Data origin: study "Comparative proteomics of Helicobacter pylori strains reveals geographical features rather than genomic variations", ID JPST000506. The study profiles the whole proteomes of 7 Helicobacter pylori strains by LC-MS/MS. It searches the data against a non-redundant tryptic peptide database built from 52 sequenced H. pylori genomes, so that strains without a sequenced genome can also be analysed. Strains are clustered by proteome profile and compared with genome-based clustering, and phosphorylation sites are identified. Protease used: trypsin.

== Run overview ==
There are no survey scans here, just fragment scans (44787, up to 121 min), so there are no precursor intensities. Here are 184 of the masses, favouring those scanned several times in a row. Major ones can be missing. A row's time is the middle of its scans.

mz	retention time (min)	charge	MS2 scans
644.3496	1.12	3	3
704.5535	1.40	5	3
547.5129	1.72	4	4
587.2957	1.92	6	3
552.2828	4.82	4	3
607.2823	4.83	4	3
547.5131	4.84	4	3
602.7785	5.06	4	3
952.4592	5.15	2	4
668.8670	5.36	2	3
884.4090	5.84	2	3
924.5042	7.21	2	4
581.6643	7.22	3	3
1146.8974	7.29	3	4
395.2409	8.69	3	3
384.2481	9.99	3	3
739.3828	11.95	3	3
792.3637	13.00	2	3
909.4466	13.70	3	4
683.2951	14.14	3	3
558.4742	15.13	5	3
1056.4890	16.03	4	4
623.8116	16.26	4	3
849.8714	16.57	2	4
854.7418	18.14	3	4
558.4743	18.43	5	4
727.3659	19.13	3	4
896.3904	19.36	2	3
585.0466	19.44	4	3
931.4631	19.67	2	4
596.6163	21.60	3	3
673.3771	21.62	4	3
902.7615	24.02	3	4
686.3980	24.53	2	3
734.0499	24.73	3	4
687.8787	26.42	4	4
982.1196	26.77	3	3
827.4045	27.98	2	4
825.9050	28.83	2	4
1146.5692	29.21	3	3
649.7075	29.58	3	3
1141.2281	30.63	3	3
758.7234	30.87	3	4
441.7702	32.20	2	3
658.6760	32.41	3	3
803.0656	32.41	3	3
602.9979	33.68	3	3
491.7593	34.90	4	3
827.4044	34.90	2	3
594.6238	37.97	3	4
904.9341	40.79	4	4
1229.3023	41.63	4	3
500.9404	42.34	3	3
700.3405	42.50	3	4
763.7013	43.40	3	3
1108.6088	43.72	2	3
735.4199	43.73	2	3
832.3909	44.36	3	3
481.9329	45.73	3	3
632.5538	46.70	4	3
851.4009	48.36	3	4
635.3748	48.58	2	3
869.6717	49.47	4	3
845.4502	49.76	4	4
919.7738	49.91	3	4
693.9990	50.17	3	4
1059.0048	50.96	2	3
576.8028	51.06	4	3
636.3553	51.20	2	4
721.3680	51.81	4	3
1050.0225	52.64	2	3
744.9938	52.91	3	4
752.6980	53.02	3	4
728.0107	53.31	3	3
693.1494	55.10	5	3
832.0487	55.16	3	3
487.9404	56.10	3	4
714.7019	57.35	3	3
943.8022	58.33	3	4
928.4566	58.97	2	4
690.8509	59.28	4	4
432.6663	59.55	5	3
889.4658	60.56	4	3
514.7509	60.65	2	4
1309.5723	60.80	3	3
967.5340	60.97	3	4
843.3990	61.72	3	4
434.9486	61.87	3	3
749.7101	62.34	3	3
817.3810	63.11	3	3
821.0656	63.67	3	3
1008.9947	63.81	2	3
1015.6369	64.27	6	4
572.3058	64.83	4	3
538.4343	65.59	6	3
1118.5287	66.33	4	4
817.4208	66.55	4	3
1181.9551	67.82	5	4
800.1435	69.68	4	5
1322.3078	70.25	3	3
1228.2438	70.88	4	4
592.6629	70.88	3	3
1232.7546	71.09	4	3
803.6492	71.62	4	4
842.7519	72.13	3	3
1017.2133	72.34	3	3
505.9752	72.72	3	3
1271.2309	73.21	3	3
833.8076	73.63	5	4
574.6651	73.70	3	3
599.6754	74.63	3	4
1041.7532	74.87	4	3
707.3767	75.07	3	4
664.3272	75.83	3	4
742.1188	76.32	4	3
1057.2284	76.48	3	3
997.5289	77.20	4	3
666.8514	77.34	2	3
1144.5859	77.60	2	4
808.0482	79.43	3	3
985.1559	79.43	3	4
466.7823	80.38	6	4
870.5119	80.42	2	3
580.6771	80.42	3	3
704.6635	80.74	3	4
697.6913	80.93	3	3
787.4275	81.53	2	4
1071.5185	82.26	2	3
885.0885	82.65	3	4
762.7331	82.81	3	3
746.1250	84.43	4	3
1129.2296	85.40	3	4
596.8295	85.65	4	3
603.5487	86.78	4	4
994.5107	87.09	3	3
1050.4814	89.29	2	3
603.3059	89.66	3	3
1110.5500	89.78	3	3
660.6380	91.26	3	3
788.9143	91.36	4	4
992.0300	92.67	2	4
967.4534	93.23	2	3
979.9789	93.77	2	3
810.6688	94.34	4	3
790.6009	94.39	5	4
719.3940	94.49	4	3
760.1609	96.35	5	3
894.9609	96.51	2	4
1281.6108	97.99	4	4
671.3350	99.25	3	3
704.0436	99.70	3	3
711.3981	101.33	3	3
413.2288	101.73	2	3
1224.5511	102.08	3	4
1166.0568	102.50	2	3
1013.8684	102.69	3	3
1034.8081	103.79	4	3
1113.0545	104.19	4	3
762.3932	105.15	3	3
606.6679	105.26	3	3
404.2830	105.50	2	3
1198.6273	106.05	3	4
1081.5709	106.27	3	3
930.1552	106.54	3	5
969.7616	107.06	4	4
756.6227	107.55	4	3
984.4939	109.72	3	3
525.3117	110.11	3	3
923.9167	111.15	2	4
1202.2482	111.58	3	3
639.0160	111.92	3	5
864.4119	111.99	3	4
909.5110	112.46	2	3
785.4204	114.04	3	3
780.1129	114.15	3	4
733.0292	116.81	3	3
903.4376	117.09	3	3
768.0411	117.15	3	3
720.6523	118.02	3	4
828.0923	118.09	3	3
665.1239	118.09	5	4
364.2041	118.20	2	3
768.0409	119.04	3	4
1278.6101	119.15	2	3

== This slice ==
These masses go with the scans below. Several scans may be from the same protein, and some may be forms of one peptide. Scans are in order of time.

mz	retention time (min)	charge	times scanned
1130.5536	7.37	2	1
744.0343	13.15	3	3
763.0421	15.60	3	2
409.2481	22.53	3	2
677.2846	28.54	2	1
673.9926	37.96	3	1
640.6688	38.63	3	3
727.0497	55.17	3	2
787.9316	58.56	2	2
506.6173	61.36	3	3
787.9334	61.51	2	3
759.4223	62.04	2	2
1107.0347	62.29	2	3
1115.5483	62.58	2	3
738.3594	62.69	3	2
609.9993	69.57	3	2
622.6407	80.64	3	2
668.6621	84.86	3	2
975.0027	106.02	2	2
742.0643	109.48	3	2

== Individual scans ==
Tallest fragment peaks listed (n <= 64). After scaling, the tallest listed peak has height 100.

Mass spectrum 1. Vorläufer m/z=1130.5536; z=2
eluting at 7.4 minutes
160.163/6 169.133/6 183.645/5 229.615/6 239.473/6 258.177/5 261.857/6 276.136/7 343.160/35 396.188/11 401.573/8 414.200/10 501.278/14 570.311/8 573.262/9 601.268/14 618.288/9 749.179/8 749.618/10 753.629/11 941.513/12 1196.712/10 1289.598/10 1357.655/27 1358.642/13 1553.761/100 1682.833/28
Peak annotations: {"y14": 1553.761, "y12": 1357.655, "y5": 501.278, "y12 13C": 1358.642, "y9": 941.513, "internal-AFG": 276.136}
Best hit: QTTAFGTPVWDDNNVITAGPR
Conf.: 0.60
Competing matches: none
From: a variant or close relative of Catalase (katA, P77872), if the peptide is right

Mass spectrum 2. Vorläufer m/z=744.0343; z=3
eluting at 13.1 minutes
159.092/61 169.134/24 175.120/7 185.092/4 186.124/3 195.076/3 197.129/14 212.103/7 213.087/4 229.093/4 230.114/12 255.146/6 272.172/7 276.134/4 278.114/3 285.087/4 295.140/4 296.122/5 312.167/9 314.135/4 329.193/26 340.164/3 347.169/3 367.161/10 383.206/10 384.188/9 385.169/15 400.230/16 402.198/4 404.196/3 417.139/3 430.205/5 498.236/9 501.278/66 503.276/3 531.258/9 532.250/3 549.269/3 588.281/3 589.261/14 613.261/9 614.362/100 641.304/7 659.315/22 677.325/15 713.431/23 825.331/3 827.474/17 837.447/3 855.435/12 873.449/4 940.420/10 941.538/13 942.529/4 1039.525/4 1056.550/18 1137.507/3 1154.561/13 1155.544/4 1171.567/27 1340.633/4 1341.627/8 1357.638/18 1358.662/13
Peak annotations: {"y6": 614.362, "y5": 501.278, "immonium W": 159.092, "y11": 1171.567, "y3": 329.193, "internal-PV-CO": 169.134, "y7": 713.431, "b7-H2O": 659.315, "y12": 1357.638, "y10": 1056.550, "y8": 827.474, "y4": 400.230, "b7": 677.325, "b4-NH3": 385.169, "b6-NH3": 589.261, "internal-PV": 197.129, "y12 13C": 1358.662, "b2": 230.114, "b9-H2O": 855.435, "y4-NH3": 383.206, "internal-PVWDD": 613.261, "internal-PVWD": 498.236, "b4-H2O": 384.188, "b5-H2O": 531.258, "y3-NH3": 312.167, "b2-H2O": 212.103, "y2": 272.172, "y1": 175.120, "y2-NH3": 255.146, "internal-AFG": 276.134, "y12-NH3": 1340.633, "y10-NH3": 1039.525, "b2-NH3": 213.087, "b9": 873.449, "b3-NH3": 314.135, "b4": 402.198, "internal-NN": 229.093, "b5": 549.269, "b6-H2O": 588.281, "internal-WDD": 417.139, "internal-AFGA": 347.169}
Best hit: QTTAFGAPVWDDNNVITAGPR
Conf.: 0.99
Competing matches: none
From: Catalase (katA, P77872)

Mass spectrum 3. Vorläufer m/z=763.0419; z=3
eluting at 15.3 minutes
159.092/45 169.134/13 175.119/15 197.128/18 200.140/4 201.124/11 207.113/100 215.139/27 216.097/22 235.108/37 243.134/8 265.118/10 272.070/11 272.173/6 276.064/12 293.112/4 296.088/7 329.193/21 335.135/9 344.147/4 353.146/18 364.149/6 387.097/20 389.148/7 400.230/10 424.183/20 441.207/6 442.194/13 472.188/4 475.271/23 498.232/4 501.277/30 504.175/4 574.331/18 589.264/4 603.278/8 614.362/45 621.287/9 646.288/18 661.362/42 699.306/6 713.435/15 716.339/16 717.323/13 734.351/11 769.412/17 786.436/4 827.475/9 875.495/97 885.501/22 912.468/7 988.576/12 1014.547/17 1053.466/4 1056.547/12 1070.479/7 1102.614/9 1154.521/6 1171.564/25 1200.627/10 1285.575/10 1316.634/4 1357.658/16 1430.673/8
Peak annotations: {"y6": 614.362, "immonium W": 159.092, "y5": 501.277, "y11": 1171.564, "y3": 329.193, "b6-NH3": 646.288, "y12": 1357.658, "b7-H2O": 716.339, "y7": 713.435, "y1": 175.119, "b4-NH3": 442.194, "b7-NH3": 717.323, "y10": 1056.547, "b7": 734.351, "y4": 400.230, "y8": 827.475, "b9-H2O": 912.468, "b4-H2O": 441.207, "y2": 272.173, "b5-NH3": 589.264, "internal-PVWD": 498.232}
Best hit: (+57.02)-QTTAFGAPVWDDNNVITAGPR
Conf.: 0.30
Competing matches: none
From: Catalase (katA, P77872), if the peptide is right

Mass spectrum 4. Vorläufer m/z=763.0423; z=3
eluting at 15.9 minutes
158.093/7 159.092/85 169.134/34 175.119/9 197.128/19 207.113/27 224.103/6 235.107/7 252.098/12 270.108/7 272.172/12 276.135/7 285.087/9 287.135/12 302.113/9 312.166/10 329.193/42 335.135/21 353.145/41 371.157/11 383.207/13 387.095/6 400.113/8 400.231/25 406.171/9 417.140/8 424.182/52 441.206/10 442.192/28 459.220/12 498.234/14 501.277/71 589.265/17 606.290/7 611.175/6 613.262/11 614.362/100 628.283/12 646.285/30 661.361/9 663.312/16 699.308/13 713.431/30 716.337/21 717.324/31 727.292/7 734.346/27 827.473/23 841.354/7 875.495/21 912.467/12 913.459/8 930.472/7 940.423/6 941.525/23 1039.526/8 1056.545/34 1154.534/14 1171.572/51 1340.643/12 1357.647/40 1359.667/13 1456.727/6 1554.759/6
Peak annotations: {"y6": 614.362, "immonium W": 159.092, "y5": 501.277, "y11": 1171.572, "y3": 329.193, "y12": 1357.647, "internal-PV-CO": 169.134, "y10": 1056.545, "b7-NH3": 717.324, "b6-NH3": 646.285, "y7": 713.431, "b4-NH3": 442.192, "b7": 734.346, "y4": 400.231, "y9": 941.525, "y8": 827.473, "b7-H2O": 716.337, "internal-PV": 197.128, "b5-NH3": 589.265, "b6": 663.312, "y11-NH3": 1154.534, "internal-PVWD": 498.234, "y4-NH3": 383.207, "b2": 287.135, "y2": 272.172, "b9-H2O": 912.467, "b4": 459.220, "internal-PVWDD": 613.262, "b3-NH3": 371.157, "b4-H2O": 441.206, "y3-NH3": 312.166, "internal-WD": 302.113, "y1": 175.119, "y10-NH3": 1039.526, "internal-WDD": 417.140, "b9-H2O 13C": 913.459, "b2-NH3": 270.108, "a1": 158.093, "internal-AFG": 276.135, "b9": 930.472, "b5": 606.290, "y13": 1456.727}
Best hit: (+57.02)-QTTAFGAPVWDDNNVITAGPR
Conf.: 0.40
Competing matches: none
From: Catalase (katA, P77872), if the peptide is right

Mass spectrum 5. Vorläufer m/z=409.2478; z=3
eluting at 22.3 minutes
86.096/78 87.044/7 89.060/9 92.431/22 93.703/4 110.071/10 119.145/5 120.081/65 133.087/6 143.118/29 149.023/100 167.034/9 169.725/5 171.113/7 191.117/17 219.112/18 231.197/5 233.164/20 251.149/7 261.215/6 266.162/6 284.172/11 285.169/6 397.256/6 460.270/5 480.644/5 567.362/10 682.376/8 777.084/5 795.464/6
Peak annotations: {"immonium L/I": 86.096, "immonium F": 120.081, "a2": 143.118, "internal-AF": 219.112, "internal-AF-CO": 191.117, "y2": 284.172, "immonium H": 110.071, "y5": 567.362, "b2": 171.113, "internal-LH": 251.149, "y3": 397.256, "y2-H2O": 266.162}
Best hit: VAFLLDGILHK
Conf.: 0.99
Competing matches: none
From: Fe(2+) transporter FeoB (feoB, O25396)

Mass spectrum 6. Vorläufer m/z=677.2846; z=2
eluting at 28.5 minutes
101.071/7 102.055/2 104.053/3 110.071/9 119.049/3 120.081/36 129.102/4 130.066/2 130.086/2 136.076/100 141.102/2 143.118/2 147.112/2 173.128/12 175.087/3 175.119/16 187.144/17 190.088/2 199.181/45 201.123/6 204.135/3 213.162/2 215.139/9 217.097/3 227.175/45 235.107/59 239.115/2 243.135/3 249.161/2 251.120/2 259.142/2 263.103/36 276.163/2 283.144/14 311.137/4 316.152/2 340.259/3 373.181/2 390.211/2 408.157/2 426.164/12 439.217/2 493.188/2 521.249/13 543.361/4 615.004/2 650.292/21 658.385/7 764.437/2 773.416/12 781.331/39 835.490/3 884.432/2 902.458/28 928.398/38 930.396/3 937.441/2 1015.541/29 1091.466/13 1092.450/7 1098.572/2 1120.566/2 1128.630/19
Peak annotations: {"immonium Y": 136.076, "a2": 235.107, "y6": 781.331, "y7": 928.398, "b2": 263.103, "immonium F": 120.081, "y5": 650.292, "y1": 175.119, "internal-FY-CO": 283.144, "y8": 1091.466, "y4": 521.249, "b3": 426.164, "internal-FY": 311.137, "immonium M": 104.053, "y2": 276.163, "immonium E": 102.055, "y3": 390.211, "y3-NH3": 373.181, "y2-NH3": 259.142, "b3-H2O": 408.157}
Best hit: DFYFMEMNTR
Conf.: 0.99
Competing matches: none
From: Biotin carboxylase (EGW01_02270, A0A3N5DD14)

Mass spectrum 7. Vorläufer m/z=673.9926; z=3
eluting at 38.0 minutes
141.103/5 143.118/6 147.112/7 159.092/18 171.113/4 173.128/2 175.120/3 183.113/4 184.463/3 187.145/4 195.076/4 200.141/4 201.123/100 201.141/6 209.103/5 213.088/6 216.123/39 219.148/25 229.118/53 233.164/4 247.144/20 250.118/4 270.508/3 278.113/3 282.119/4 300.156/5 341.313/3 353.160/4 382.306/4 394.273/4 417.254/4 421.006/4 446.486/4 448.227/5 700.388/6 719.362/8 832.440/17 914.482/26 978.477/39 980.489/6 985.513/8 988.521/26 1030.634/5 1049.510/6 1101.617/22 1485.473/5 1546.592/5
Peak annotations: {"a2": 201.123, "b2": 229.118, "y8": 978.477, "y8-CH4SO": 914.482, "y9-CH4SO": 985.513, "y9": 1049.510, "internal-NYLG": 448.227, "b3": 300.156, "internal-GSH": 282.119, "internal-GSHA": 353.160, "y1": 175.120}
Best hit: DLANYLGSHAPDLSM(+15.99)MIR
Conf.: 0.50
Competing matches: DLANYLGSHAPDLSMM(+15.99)IR (0.40)
The peaks do not settle the modification site.
From: Cytochrome C (CV728_08190, A0A518YH51)
Further peaks fit a co-eluting peptide: VFLGVLENLSEK, charge 2, m/z 674.38; its peaks: y1 147.112, b2 247.144, b4 417.254, y6 719.362, y7 832.440, y9 988.521, y10 1101.617

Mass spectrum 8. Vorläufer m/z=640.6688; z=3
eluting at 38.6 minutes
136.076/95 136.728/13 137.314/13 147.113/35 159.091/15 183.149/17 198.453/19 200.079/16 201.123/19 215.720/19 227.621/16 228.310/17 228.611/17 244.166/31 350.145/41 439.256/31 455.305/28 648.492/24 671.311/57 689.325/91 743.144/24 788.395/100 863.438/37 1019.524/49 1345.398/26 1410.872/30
Peak annotations: {"b7": 788.395, "b6": 689.325, "b6-H2O": 671.311, "y9": 1019.524, "b3": 350.145, "y7": 863.438, "y1": 147.113, "internal-PLEV": 439.256}
Best hit: (-17.03)-QHTPLEVIGVDC(+57.02)NTLIK
Conf.: 0.90
Competing matches: none
From: Agmatine deiminase (B0X64_05410, A0A2A6Y3R5)

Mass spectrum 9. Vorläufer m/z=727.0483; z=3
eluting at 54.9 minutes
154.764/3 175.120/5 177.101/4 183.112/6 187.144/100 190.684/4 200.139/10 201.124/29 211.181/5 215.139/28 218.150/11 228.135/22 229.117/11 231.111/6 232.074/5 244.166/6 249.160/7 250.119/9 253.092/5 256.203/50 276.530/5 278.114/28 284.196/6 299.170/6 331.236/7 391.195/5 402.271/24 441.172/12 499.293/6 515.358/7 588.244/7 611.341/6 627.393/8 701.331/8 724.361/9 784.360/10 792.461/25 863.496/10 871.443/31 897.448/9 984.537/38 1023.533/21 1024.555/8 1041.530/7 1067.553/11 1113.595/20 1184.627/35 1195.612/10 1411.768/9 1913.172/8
Peak annotations: {"a2": 187.144, "y8": 984.537, "y10": 1184.627, "y7": 871.443, "b2": 215.139, "internal-YN": 278.114, "internal-LN": 228.135, "y9": 1113.595, "internal-YNY": 441.172, "internal-LN-CO": 200.139, "b10": 1195.612, "y12": 1411.768, "internal-YN-CO": 250.119, "y5": 627.393, "y4": 499.293, "internal-NIA": 299.170, "internal-LYN": 391.195, "y1": 175.120}
Best hit: TLYNYLNIAEIEDKNPLR
Conf.: 0.99
Competing matches: none
From: Cag pathogenicity island protein (HP0527, Q75XH1)

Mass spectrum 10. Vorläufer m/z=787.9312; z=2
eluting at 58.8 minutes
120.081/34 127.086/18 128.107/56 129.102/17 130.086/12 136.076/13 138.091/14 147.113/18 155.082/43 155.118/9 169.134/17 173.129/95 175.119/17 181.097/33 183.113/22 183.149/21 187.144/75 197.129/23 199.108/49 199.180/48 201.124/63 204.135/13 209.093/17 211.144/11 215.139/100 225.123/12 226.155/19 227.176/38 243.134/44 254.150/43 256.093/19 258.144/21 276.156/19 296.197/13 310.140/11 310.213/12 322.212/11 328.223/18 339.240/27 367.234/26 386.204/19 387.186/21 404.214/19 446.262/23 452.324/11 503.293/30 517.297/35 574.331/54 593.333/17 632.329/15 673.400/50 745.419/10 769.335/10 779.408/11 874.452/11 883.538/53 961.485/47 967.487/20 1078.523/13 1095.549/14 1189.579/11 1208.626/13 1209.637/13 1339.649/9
Peak annotations: nothing assigned
Best hit: no reliable match

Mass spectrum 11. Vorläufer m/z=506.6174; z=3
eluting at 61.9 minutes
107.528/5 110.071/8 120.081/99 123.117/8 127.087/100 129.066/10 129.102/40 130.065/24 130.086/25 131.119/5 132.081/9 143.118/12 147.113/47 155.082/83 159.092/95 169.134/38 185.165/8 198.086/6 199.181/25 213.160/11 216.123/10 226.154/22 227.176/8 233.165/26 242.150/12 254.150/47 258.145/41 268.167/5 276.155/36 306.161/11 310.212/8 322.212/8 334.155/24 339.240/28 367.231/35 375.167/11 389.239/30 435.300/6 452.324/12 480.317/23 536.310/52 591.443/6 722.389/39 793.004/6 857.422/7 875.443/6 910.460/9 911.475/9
Peak annotations: {"a2": 127.087, "immonium F": 120.081, "immonium W": 159.092, "b2": 155.082, "y4": 536.310, "y1": 147.113, "b3": 254.150, "y2-H2O": 258.145, "y1-H2O": 129.102, "y5": 722.389, "y2": 276.155, "b4": 367.231, "y3": 389.239, "a4": 339.240, "internal-LL-CO": 199.181, "y1-NH3": 130.086, "internal-WF": 334.155, "y2-NH3++": 130.065, "b5": 480.317, "a3": 226.154, "a5": 452.324, "internal-LQ": 242.150, "internal-VL": 213.160, "internal-STW": 375.167, "internal-WF-CO": 306.161, "y7 13C": 911.475, "y7": 910.460, "internal-LL": 227.176, "internal-PVL": 310.212, "internal-VL-CO": 185.165}
Best hit: GPVLLQSTWFLEK
Conf.: 0.99
Competing matches: none
From: Catalase (katA, P77872)

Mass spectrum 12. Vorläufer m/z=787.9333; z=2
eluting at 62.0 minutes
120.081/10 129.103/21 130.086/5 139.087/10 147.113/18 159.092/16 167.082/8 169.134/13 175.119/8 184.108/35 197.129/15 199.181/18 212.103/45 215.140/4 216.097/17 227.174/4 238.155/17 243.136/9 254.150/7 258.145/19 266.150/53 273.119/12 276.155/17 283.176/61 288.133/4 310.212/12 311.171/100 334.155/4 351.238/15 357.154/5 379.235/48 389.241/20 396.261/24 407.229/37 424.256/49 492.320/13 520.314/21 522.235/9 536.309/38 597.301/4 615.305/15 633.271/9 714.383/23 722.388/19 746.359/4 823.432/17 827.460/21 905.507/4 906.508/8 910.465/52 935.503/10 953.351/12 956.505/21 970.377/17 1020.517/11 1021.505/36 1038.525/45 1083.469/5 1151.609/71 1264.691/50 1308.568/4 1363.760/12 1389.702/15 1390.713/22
Relative to scan 11, the neutral mass is about 57.02 Da heavier. The peaks in common include that scan's y1, y2, y3, y4, y5 and y7. Shifted by that mass: scan 11's b2 to 212.103, b3 to 311.171, b4 to 424.256.
Peak annotations: {"b3": 311.171, "y9": 1151.609, "a3": 283.176, "y7": 910.465, "y10": 1264.691, "b4": 424.256, "b2": 212.103, "y8": 1038.525, "y4": 536.309, "y8-NH3": 1021.505, "a2": 184.108, "a4": 396.261, "y1-H2O": 129.103, "y3": 389.241, "y2-H2O": 258.145, "y5": 722.388, "internal-LL-CO": 199.181, "y1": 147.113, "y6": 823.432, "y2": 276.155, "internal-QS": 216.097, "immonium W": 159.092, "internal-PV": 197.129, "internal-PV-CO": 169.134, "internal-PVL": 310.212, "y11": 1363.760, "y8-H2O": 1020.517, "immonium F": 120.081, "internal-LE": 243.136, "internal-STWF": 522.235, "y1-NH3": 130.086, "internal-TW": 288.133, "internal-WF": 334.155, "internal-LL": 227.174, "internal-LE-CO": 215.140}
Best hit: (+57.02)-GPVLLQSTWFLEK
Conf.: 0.70
Competing matches: none
From: Catalase (katA, P77872), if the peptide is right

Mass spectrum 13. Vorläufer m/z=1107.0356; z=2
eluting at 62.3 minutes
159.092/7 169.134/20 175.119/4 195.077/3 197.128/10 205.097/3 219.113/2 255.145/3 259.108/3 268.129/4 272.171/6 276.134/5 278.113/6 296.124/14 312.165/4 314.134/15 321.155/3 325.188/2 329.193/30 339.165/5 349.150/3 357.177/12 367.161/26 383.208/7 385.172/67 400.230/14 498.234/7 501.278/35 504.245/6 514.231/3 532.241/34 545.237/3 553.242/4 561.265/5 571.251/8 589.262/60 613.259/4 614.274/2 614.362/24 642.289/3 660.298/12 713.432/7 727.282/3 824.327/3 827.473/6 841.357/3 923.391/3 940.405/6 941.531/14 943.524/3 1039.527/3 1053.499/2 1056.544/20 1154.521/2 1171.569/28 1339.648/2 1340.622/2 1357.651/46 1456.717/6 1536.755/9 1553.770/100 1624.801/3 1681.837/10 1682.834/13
Relative to scan 2, this peptide measures about 17.02 Da lighter. Recurring here: scan 2's y4, y5, y6, y7, y8, y10, y11 and y12. Moved by the same mass: scan 2's b4 to 385.172, b5 to 532.241, b7 to 660.298.
Peak annotations: {"y14": 1553.770, "b4": 385.172, "b6": 589.262, "y12": 1357.651, "y5": 501.278, "b5": 532.241, "y3": 329.193, "y11": 1171.569, "b4-H2O": 367.161, "y6": 614.362, "y10": 1056.544, "internal-PV-CO": 169.134, "b3": 314.134, "b3-H2O": 296.124, "y4": 400.230, "y16 13C": 1682.834, "a4": 357.177, "b7": 660.298, "internal-PV": 197.128, "y16": 1681.837, "y14-NH3": 1536.755, "b6-H2O": 571.251, "y7": 713.432, "immonium W": 159.092, "internal-PVWD": 498.234, "y4-NH3": 383.208, "y13": 1456.717, "a5": 504.245, "y2": 272.171, "y8": 827.473, "internal-AFG": 276.134, "a6": 561.265, "internal-PVWDD": 613.259, "y1": 175.119, "y3-NH3": 312.165, "y15": 1624.801, "internal-FG": 205.097, "b5-H2O": 514.231, "b7-H2O": 642.289, "y2-NH3": 255.145, "b2-H2O": 195.077, "y12-NH3": 1340.622, "internal-AF": 219.113, "internal-GAPV": 325.188, "y12-H2O": 1339.648}
Best hit: (-17.03)-QTTAFGAPVWDDNNVITAGPR
Conf.: 0.99
Competing matches: none
From: Catalase (katA, P77872)

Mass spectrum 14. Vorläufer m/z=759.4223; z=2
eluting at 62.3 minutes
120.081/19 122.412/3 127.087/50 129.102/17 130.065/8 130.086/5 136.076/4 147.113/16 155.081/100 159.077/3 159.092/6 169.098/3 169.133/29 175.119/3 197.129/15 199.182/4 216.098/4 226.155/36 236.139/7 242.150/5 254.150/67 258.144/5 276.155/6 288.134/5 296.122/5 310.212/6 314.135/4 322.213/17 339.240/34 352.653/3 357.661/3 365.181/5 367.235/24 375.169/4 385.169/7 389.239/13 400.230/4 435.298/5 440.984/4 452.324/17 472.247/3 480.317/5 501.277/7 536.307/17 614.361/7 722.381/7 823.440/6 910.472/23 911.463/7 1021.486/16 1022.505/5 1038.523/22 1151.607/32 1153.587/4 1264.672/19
Same neutral mass as scan 11, at another charge and at about the same time. Shared peaks include scan 11's b4, b5, y1, y2, y3, y4, y5 and y7.
Peak annotations: {"b2": 155.081, "b3": 254.150, "a2": 127.087, "a3": 226.155, "a4": 339.240, "y9": 1151.607, "internal-PV-CO": 169.133, "b4": 367.235, "y7": 910.472, "y8": 1038.523, "immonium F": 120.081, "y4": 536.307, "a5": 452.324, "y1-H2O": 129.102, "y1": 147.113, "internal-PV": 197.129, "y3": 389.239, "y7 13C": 911.463, "b3-H2O": 236.139, "y5": 722.381, "y6": 823.440, "internal-PVL": 310.212, "y2": 276.155, "immonium W": 159.092, "internal-LQ": 242.150, "internal-TW": 288.134, "b5": 480.317, "y1-NH3": 130.086, "y2-H2O": 258.144, "internal-QS": 216.098, "internal-STW": 375.169}
Best hit: GPVLLQSTWFLEK
Conf.: 0.99
Competing matches: none
From: Catalase (katA, P77872)

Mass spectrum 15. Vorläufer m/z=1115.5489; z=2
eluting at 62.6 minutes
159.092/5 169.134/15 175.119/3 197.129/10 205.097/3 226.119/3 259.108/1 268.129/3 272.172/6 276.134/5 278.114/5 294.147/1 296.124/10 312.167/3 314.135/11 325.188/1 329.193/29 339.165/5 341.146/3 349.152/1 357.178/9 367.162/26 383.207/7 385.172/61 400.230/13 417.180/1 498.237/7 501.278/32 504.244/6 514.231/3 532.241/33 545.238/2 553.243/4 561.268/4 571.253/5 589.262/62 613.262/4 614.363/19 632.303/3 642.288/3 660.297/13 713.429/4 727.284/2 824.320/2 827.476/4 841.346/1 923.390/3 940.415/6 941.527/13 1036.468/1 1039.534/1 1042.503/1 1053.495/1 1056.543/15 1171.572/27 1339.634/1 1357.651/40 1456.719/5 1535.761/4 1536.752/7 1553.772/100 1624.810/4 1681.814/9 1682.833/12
The same neutral mass as scan 2, at another charge, but 49 min later. The peaks in common include scan 2's y4, y5, y6, y7, y8, y10, y11 and y12.
Peak annotations: {"y14": 1553.772, "b6-NH3": 589.262, "b4-NH3": 385.172, "y12": 1357.651, "b5-NH3": 532.241, "y5": 501.278, "y3": 329.193, "y11": 1171.572, "y6": 614.363, "internal-PV-CO": 169.134, "y10": 1056.543, "b7-NH3": 660.297, "y4": 400.230, "b3-NH3": 314.135, "internal-PV": 197.129, "internal-PVWD": 498.237, "y14-NH3": 1536.752, "y4-NH3": 383.207, "y2": 272.172, "immonium W": 159.092, "y13": 1456.719, "internal-AFG": 276.134, "y8": 827.476, "y7": 713.429, "internal-PVWDD": 613.262, "y14-H2O": 1535.761, "y15": 1624.810, "y3-NH3": 312.167, "internal-GAP": 226.119, "internal-FG": 205.097, "y1": 175.119, "internal-GAPV": 325.188, "y12-H2O": 1339.634, "b10-NH3": 1042.503}
Best hit: QTTAFGAPVWDDNNVITAGPR
Conf.: 0.99
Competing matches: none
From: Catalase (katA, P77872)

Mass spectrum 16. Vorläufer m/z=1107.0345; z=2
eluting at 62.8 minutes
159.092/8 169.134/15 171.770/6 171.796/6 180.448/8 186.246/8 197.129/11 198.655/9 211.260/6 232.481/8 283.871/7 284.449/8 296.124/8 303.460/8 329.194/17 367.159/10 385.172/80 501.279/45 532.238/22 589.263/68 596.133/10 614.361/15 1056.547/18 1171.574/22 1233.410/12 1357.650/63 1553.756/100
The same precursor as scan 13. The peaks in common include scan 13's b6, y3, y5, y6, y10, y11, y12 and y14.
Peak annotations: {"y14": 1553.756, "b4": 385.172, "b6": 589.263, "y12": 1357.650, "y5": 501.279, "y11": 1171.574, "b5": 532.238, "y10": 1056.547, "y3": 329.194, "internal-PV-CO": 169.134, "y6": 614.361, "internal-PV": 197.129, "b4-H2O": 367.159, "b3-H2O": 296.124, "immonium W": 159.092}
Best hit: (-17.03)-QTTAFGAPVWDDNNVITAGPR
Conf.: 0.99
Competing matches: none
From: Catalase (katA, P77872)

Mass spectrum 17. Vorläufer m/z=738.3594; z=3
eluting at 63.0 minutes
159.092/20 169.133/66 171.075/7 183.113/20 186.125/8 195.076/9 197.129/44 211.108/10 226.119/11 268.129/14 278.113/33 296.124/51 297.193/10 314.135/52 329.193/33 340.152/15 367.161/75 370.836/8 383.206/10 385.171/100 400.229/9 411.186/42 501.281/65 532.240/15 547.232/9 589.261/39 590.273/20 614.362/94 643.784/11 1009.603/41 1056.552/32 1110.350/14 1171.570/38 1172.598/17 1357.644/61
The same neutral mass as scan 13, at another charge. The peaks in common include scan 13's b6, y3, y4, y5, y6, y10, y11 and y12.
Peak annotations: {"b4": 385.171, "y6": 614.362, "b4-H2O": 367.161, "internal-PV-CO": 169.133, "y5": 501.281, "y12": 1357.644, "b3": 314.135, "b3-H2O": 296.124, "internal-PV": 197.129, "b6": 589.261, "y11": 1171.570, "y3": 329.193, "y10": 1056.552, "immonium W": 159.092, "b6 13C": 590.273, "b5": 532.240, "internal-GAP": 226.119, "y4-NH3": 383.206, "b2-H2O": 195.076, "y4": 400.229}
Best hit: (-17.03)-QTTAFGAPVWDDNNVITAGPR
Conf.: 0.99
Competing matches: none
From: Catalase (katA, P77872)

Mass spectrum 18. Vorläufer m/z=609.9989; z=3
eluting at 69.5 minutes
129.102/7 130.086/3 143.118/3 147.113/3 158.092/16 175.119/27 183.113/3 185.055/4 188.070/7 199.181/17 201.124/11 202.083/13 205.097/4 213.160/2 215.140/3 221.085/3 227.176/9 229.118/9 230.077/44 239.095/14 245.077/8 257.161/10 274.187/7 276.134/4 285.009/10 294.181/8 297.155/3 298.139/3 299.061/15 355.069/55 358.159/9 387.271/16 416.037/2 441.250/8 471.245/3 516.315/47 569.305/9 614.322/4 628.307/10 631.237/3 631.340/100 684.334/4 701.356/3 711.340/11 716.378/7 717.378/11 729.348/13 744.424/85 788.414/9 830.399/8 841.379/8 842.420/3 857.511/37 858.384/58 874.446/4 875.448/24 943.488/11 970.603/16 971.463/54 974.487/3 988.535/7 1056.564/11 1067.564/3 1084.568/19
Peak annotations: {"y5": 631.340, "y6": 744.424, "b7": 858.384, "y4": 516.315, "y7": 857.511, "y1": 175.119, "b9": 1084.568, "internal-LL-CO": 199.181, "y3": 387.271, "y8": 970.603, "y1-NH3": 158.092, "b6": 729.348, "a9": 1056.564, "b6-H2O": 711.340, "internal-LD-CO": 201.124, "b5": 628.307, "y2-NH3": 257.161, "internal-LL": 227.176, "internal-LD": 229.118, "internal-LDE": 358.159, "a7": 830.399, "b7-NH3": 841.379, "b2": 245.077, "y2": 274.187, "y5-NH3": 614.322, "internal-LLDE": 471.245, "a6": 701.356, "internal-IV": 213.160}
Best hit: EDRLNTELLLDEIVR
Conf.: 0.99
Competing matches: none
From: Fe(2+) transporter FeoB (feoB, O25396)

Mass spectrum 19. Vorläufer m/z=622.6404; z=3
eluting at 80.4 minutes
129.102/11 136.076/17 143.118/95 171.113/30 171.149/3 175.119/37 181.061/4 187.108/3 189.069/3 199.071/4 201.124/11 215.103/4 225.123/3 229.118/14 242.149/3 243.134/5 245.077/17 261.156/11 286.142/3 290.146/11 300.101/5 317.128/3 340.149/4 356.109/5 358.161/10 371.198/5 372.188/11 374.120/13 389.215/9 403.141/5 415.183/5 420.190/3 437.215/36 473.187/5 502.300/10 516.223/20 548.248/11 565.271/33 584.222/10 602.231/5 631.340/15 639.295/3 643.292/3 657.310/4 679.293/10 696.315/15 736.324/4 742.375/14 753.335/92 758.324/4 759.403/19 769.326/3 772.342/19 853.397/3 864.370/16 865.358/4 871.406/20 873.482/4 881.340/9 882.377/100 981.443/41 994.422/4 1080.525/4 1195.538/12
Peak annotations: {"b4": 516.223, "y6": 759.403, "immonium Y": 136.076, "y5": 631.340, "y6-NH3": 742.375, "y3-NH3": 372.188, "y1-H2O": 129.102, "y2": 261.156, "b5": 679.293, "y4": 502.300, "b7": 881.340, "y3": 389.215, "b3": 403.141, "y6-H2O++": 371.198, "b8": 994.422}
Best hit: C(+57.02)QNLYSDLIQEIQNK
Conf.: 0.99
Competing matches: none
From: Cag pathogenicity island protein (HP0527, Q75XH1)

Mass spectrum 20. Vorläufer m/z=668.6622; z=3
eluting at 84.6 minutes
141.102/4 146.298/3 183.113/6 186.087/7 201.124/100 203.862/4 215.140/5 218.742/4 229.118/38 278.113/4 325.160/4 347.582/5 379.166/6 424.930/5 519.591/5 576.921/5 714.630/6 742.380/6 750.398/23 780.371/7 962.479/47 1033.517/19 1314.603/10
Peak annotations: {"a2": 201.124, "y8": 962.479, "b2": 229.118, "y6": 750.398, "y9": 1033.517, "internal-AN": 186.087, "internal-NY": 278.113}
Best hit: DLANYLGSHAPDLSMMIR
Conf.: 0.90
Competing matches: none
From: Cytochrome C (CV728_08190, A0A518YH51)

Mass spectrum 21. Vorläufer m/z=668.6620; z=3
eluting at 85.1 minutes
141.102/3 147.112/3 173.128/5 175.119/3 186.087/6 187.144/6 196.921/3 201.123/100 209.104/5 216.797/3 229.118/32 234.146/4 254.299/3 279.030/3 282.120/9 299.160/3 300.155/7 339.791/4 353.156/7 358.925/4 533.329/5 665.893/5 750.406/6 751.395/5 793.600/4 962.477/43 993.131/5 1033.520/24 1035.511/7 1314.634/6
The same precursor as scan 20. Shared peaks include that scan's b2, y6, y8 and y9.
Peak annotations: {"a2": 201.123, "y8": 962.477, "b2": 229.118, "y9": 1033.520, "internal-GSH": 282.120, "b3": 300.155, "internal-GSHA": 353.156, "y12": 1314.634, "y6": 750.406, "internal-AN": 186.087, "internal-HA": 209.104, "y1": 175.119}
Best hit: DLANYLGSHAPDLSMMIR
Conf.: 0.90
Competing matches: none
From: Cytochrome C (CV728_08190, A0A518YH51)

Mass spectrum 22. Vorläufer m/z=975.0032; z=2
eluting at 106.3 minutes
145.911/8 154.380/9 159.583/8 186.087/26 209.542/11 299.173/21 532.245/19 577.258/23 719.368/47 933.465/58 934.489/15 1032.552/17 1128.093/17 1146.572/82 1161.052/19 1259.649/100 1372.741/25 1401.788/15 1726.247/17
Peak annotations: {"y11": 1259.649, "y10": 1146.572, "y8": 933.465, "y6": 719.368, "b2": 186.087, "y12": 1372.741, "b5": 577.258}
Best hit: GQYDLILNVVDSTNLER
Conf.: 0.90
Competing matches: none
From: Fe(2+) transporter FeoB (feoB, O25396)

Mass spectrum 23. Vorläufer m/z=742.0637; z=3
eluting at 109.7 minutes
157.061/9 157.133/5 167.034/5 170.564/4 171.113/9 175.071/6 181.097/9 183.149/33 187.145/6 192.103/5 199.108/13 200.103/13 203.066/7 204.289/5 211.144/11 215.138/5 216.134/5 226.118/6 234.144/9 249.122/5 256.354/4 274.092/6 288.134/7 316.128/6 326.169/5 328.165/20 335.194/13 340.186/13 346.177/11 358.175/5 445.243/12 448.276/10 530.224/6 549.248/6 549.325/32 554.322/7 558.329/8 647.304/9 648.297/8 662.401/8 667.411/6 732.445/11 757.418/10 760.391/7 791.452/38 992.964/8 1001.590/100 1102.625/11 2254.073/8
Peak annotations: {"y9": 1001.590, "y7": 791.452, "internal-PI-CO": 183.149, "y5": 549.325, "internal-PTF-H2O": 328.165, "y3": 335.194, "internal-AQ": 200.103, "internal-PIE": 340.186, "internal-PT": 199.108, "internal-PTFV": 445.243, "internal-PI": 211.144, "internal-PTF": 346.177, "y10": 1102.625, "y4": 448.276, "y2": 234.144, "b6": 647.304, "internal-PT-CO": 171.113, "internal-PT-H2O": 181.097, "internal-PTFVL": 558.329, "y6": 662.401, "b6 13C": 648.297, "b2": 203.066, "internal-PIEIT": 554.322, "b7": 760.391, "internal-PIEITL": 667.411, "b5-H2O": 530.224, "a2": 175.071, "internal-IT-CO": 187.145, "internal-TF": 249.122, "internal-IT": 215.138, "y2-H2O": 216.134}
Best hit: SDPTFVLAQYTPIEITLTSK
Conf.: 0.99
Competing matches: none
From: Cag pathogenicity island protein (HP0527, Q75XH1)

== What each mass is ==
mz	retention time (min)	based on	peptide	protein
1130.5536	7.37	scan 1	QTTAFGTPVWDDNNVITAGPR (uncertain)	a variant or close relative of katA, if the peptide is right
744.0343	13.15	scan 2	QTTAFGAPVWDDNNVITAGPR	katA
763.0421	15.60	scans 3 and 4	(+57.02)-QTTAFGAPVWDDNNVITAGPR (only a guess)	katA, if the peptide is right
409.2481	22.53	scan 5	VAFLLDGILHK	feoB
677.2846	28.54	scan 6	DFYFMEMNTR	Biotin carboxylase (A0A3N5DD14)
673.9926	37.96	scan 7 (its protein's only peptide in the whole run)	DLANYLGSHAPDLSM(+15.99)MIR (site uncertain)	Cytochrome C (A0A518YH51) (rests on one peptide)
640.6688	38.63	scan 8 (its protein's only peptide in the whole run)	(-17.03)-QHTPLEVIGVDC(+57.02)NTLIK	Agmatine deiminase (A0A2A6Y3R5) (rests on one peptide)
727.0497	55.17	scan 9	TLYNYLNIAEIEDKNPLR	Cag pathogenicity island protein (Q75XH1)
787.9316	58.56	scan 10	no label	-
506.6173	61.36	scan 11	GPVLLQSTWFLEK	katA
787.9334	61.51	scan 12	(+57.02)-GPVLLQSTWFLEK (uncertain)	katA, if the peptide is right
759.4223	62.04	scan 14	GPVLLQSTWFLEK	katA
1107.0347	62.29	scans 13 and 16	(-17.03)-QTTAFGAPVWDDNNVITAGPR	katA
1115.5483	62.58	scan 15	QTTAFGAPVWDDNNVITAGPR	katA
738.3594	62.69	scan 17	(-17.03)-QTTAFGAPVWDDNNVITAGPR	katA
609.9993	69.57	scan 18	EDRLNTELLLDEIVR	feoB
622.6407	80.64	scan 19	C(+57.02)QNLYSDLIQEIQNK	Cag pathogenicity island protein (Q75XH1)
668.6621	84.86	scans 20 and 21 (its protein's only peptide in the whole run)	DLANYLGSHAPDLSMMIR	Cytochrome C (A0A518YH51) (rests on one peptide)
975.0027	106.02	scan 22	GQYDLILNVVDSTNLER	feoB
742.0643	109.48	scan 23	SDPTFVLAQYTPIEITLTSK	Cag pathogenicity island protein (Q75XH1)

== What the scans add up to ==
- Scans 2, 11, 13, 14, 15, 16 and 17: 2 peptides of Catalase (katA, P77872). These scans cover residues 8-41 of its 505 residues. Scans 1, 3, 4 and 12 may belong here too.
- Scans 5, 18 and 22: 3 peptides of Fe(2+) transporter FeoB (feoB, O25396). These scans cover residues 80-96, 150-164 and 313-323 of its 642 residues.
- Scans 9, 19 and 23: 3 peptides of Cag pathogenicity island protein (HP0527, Q75XH1). These scans cover residues 421-438, 1521-1535 and 1761-1780 of its 2002 residues.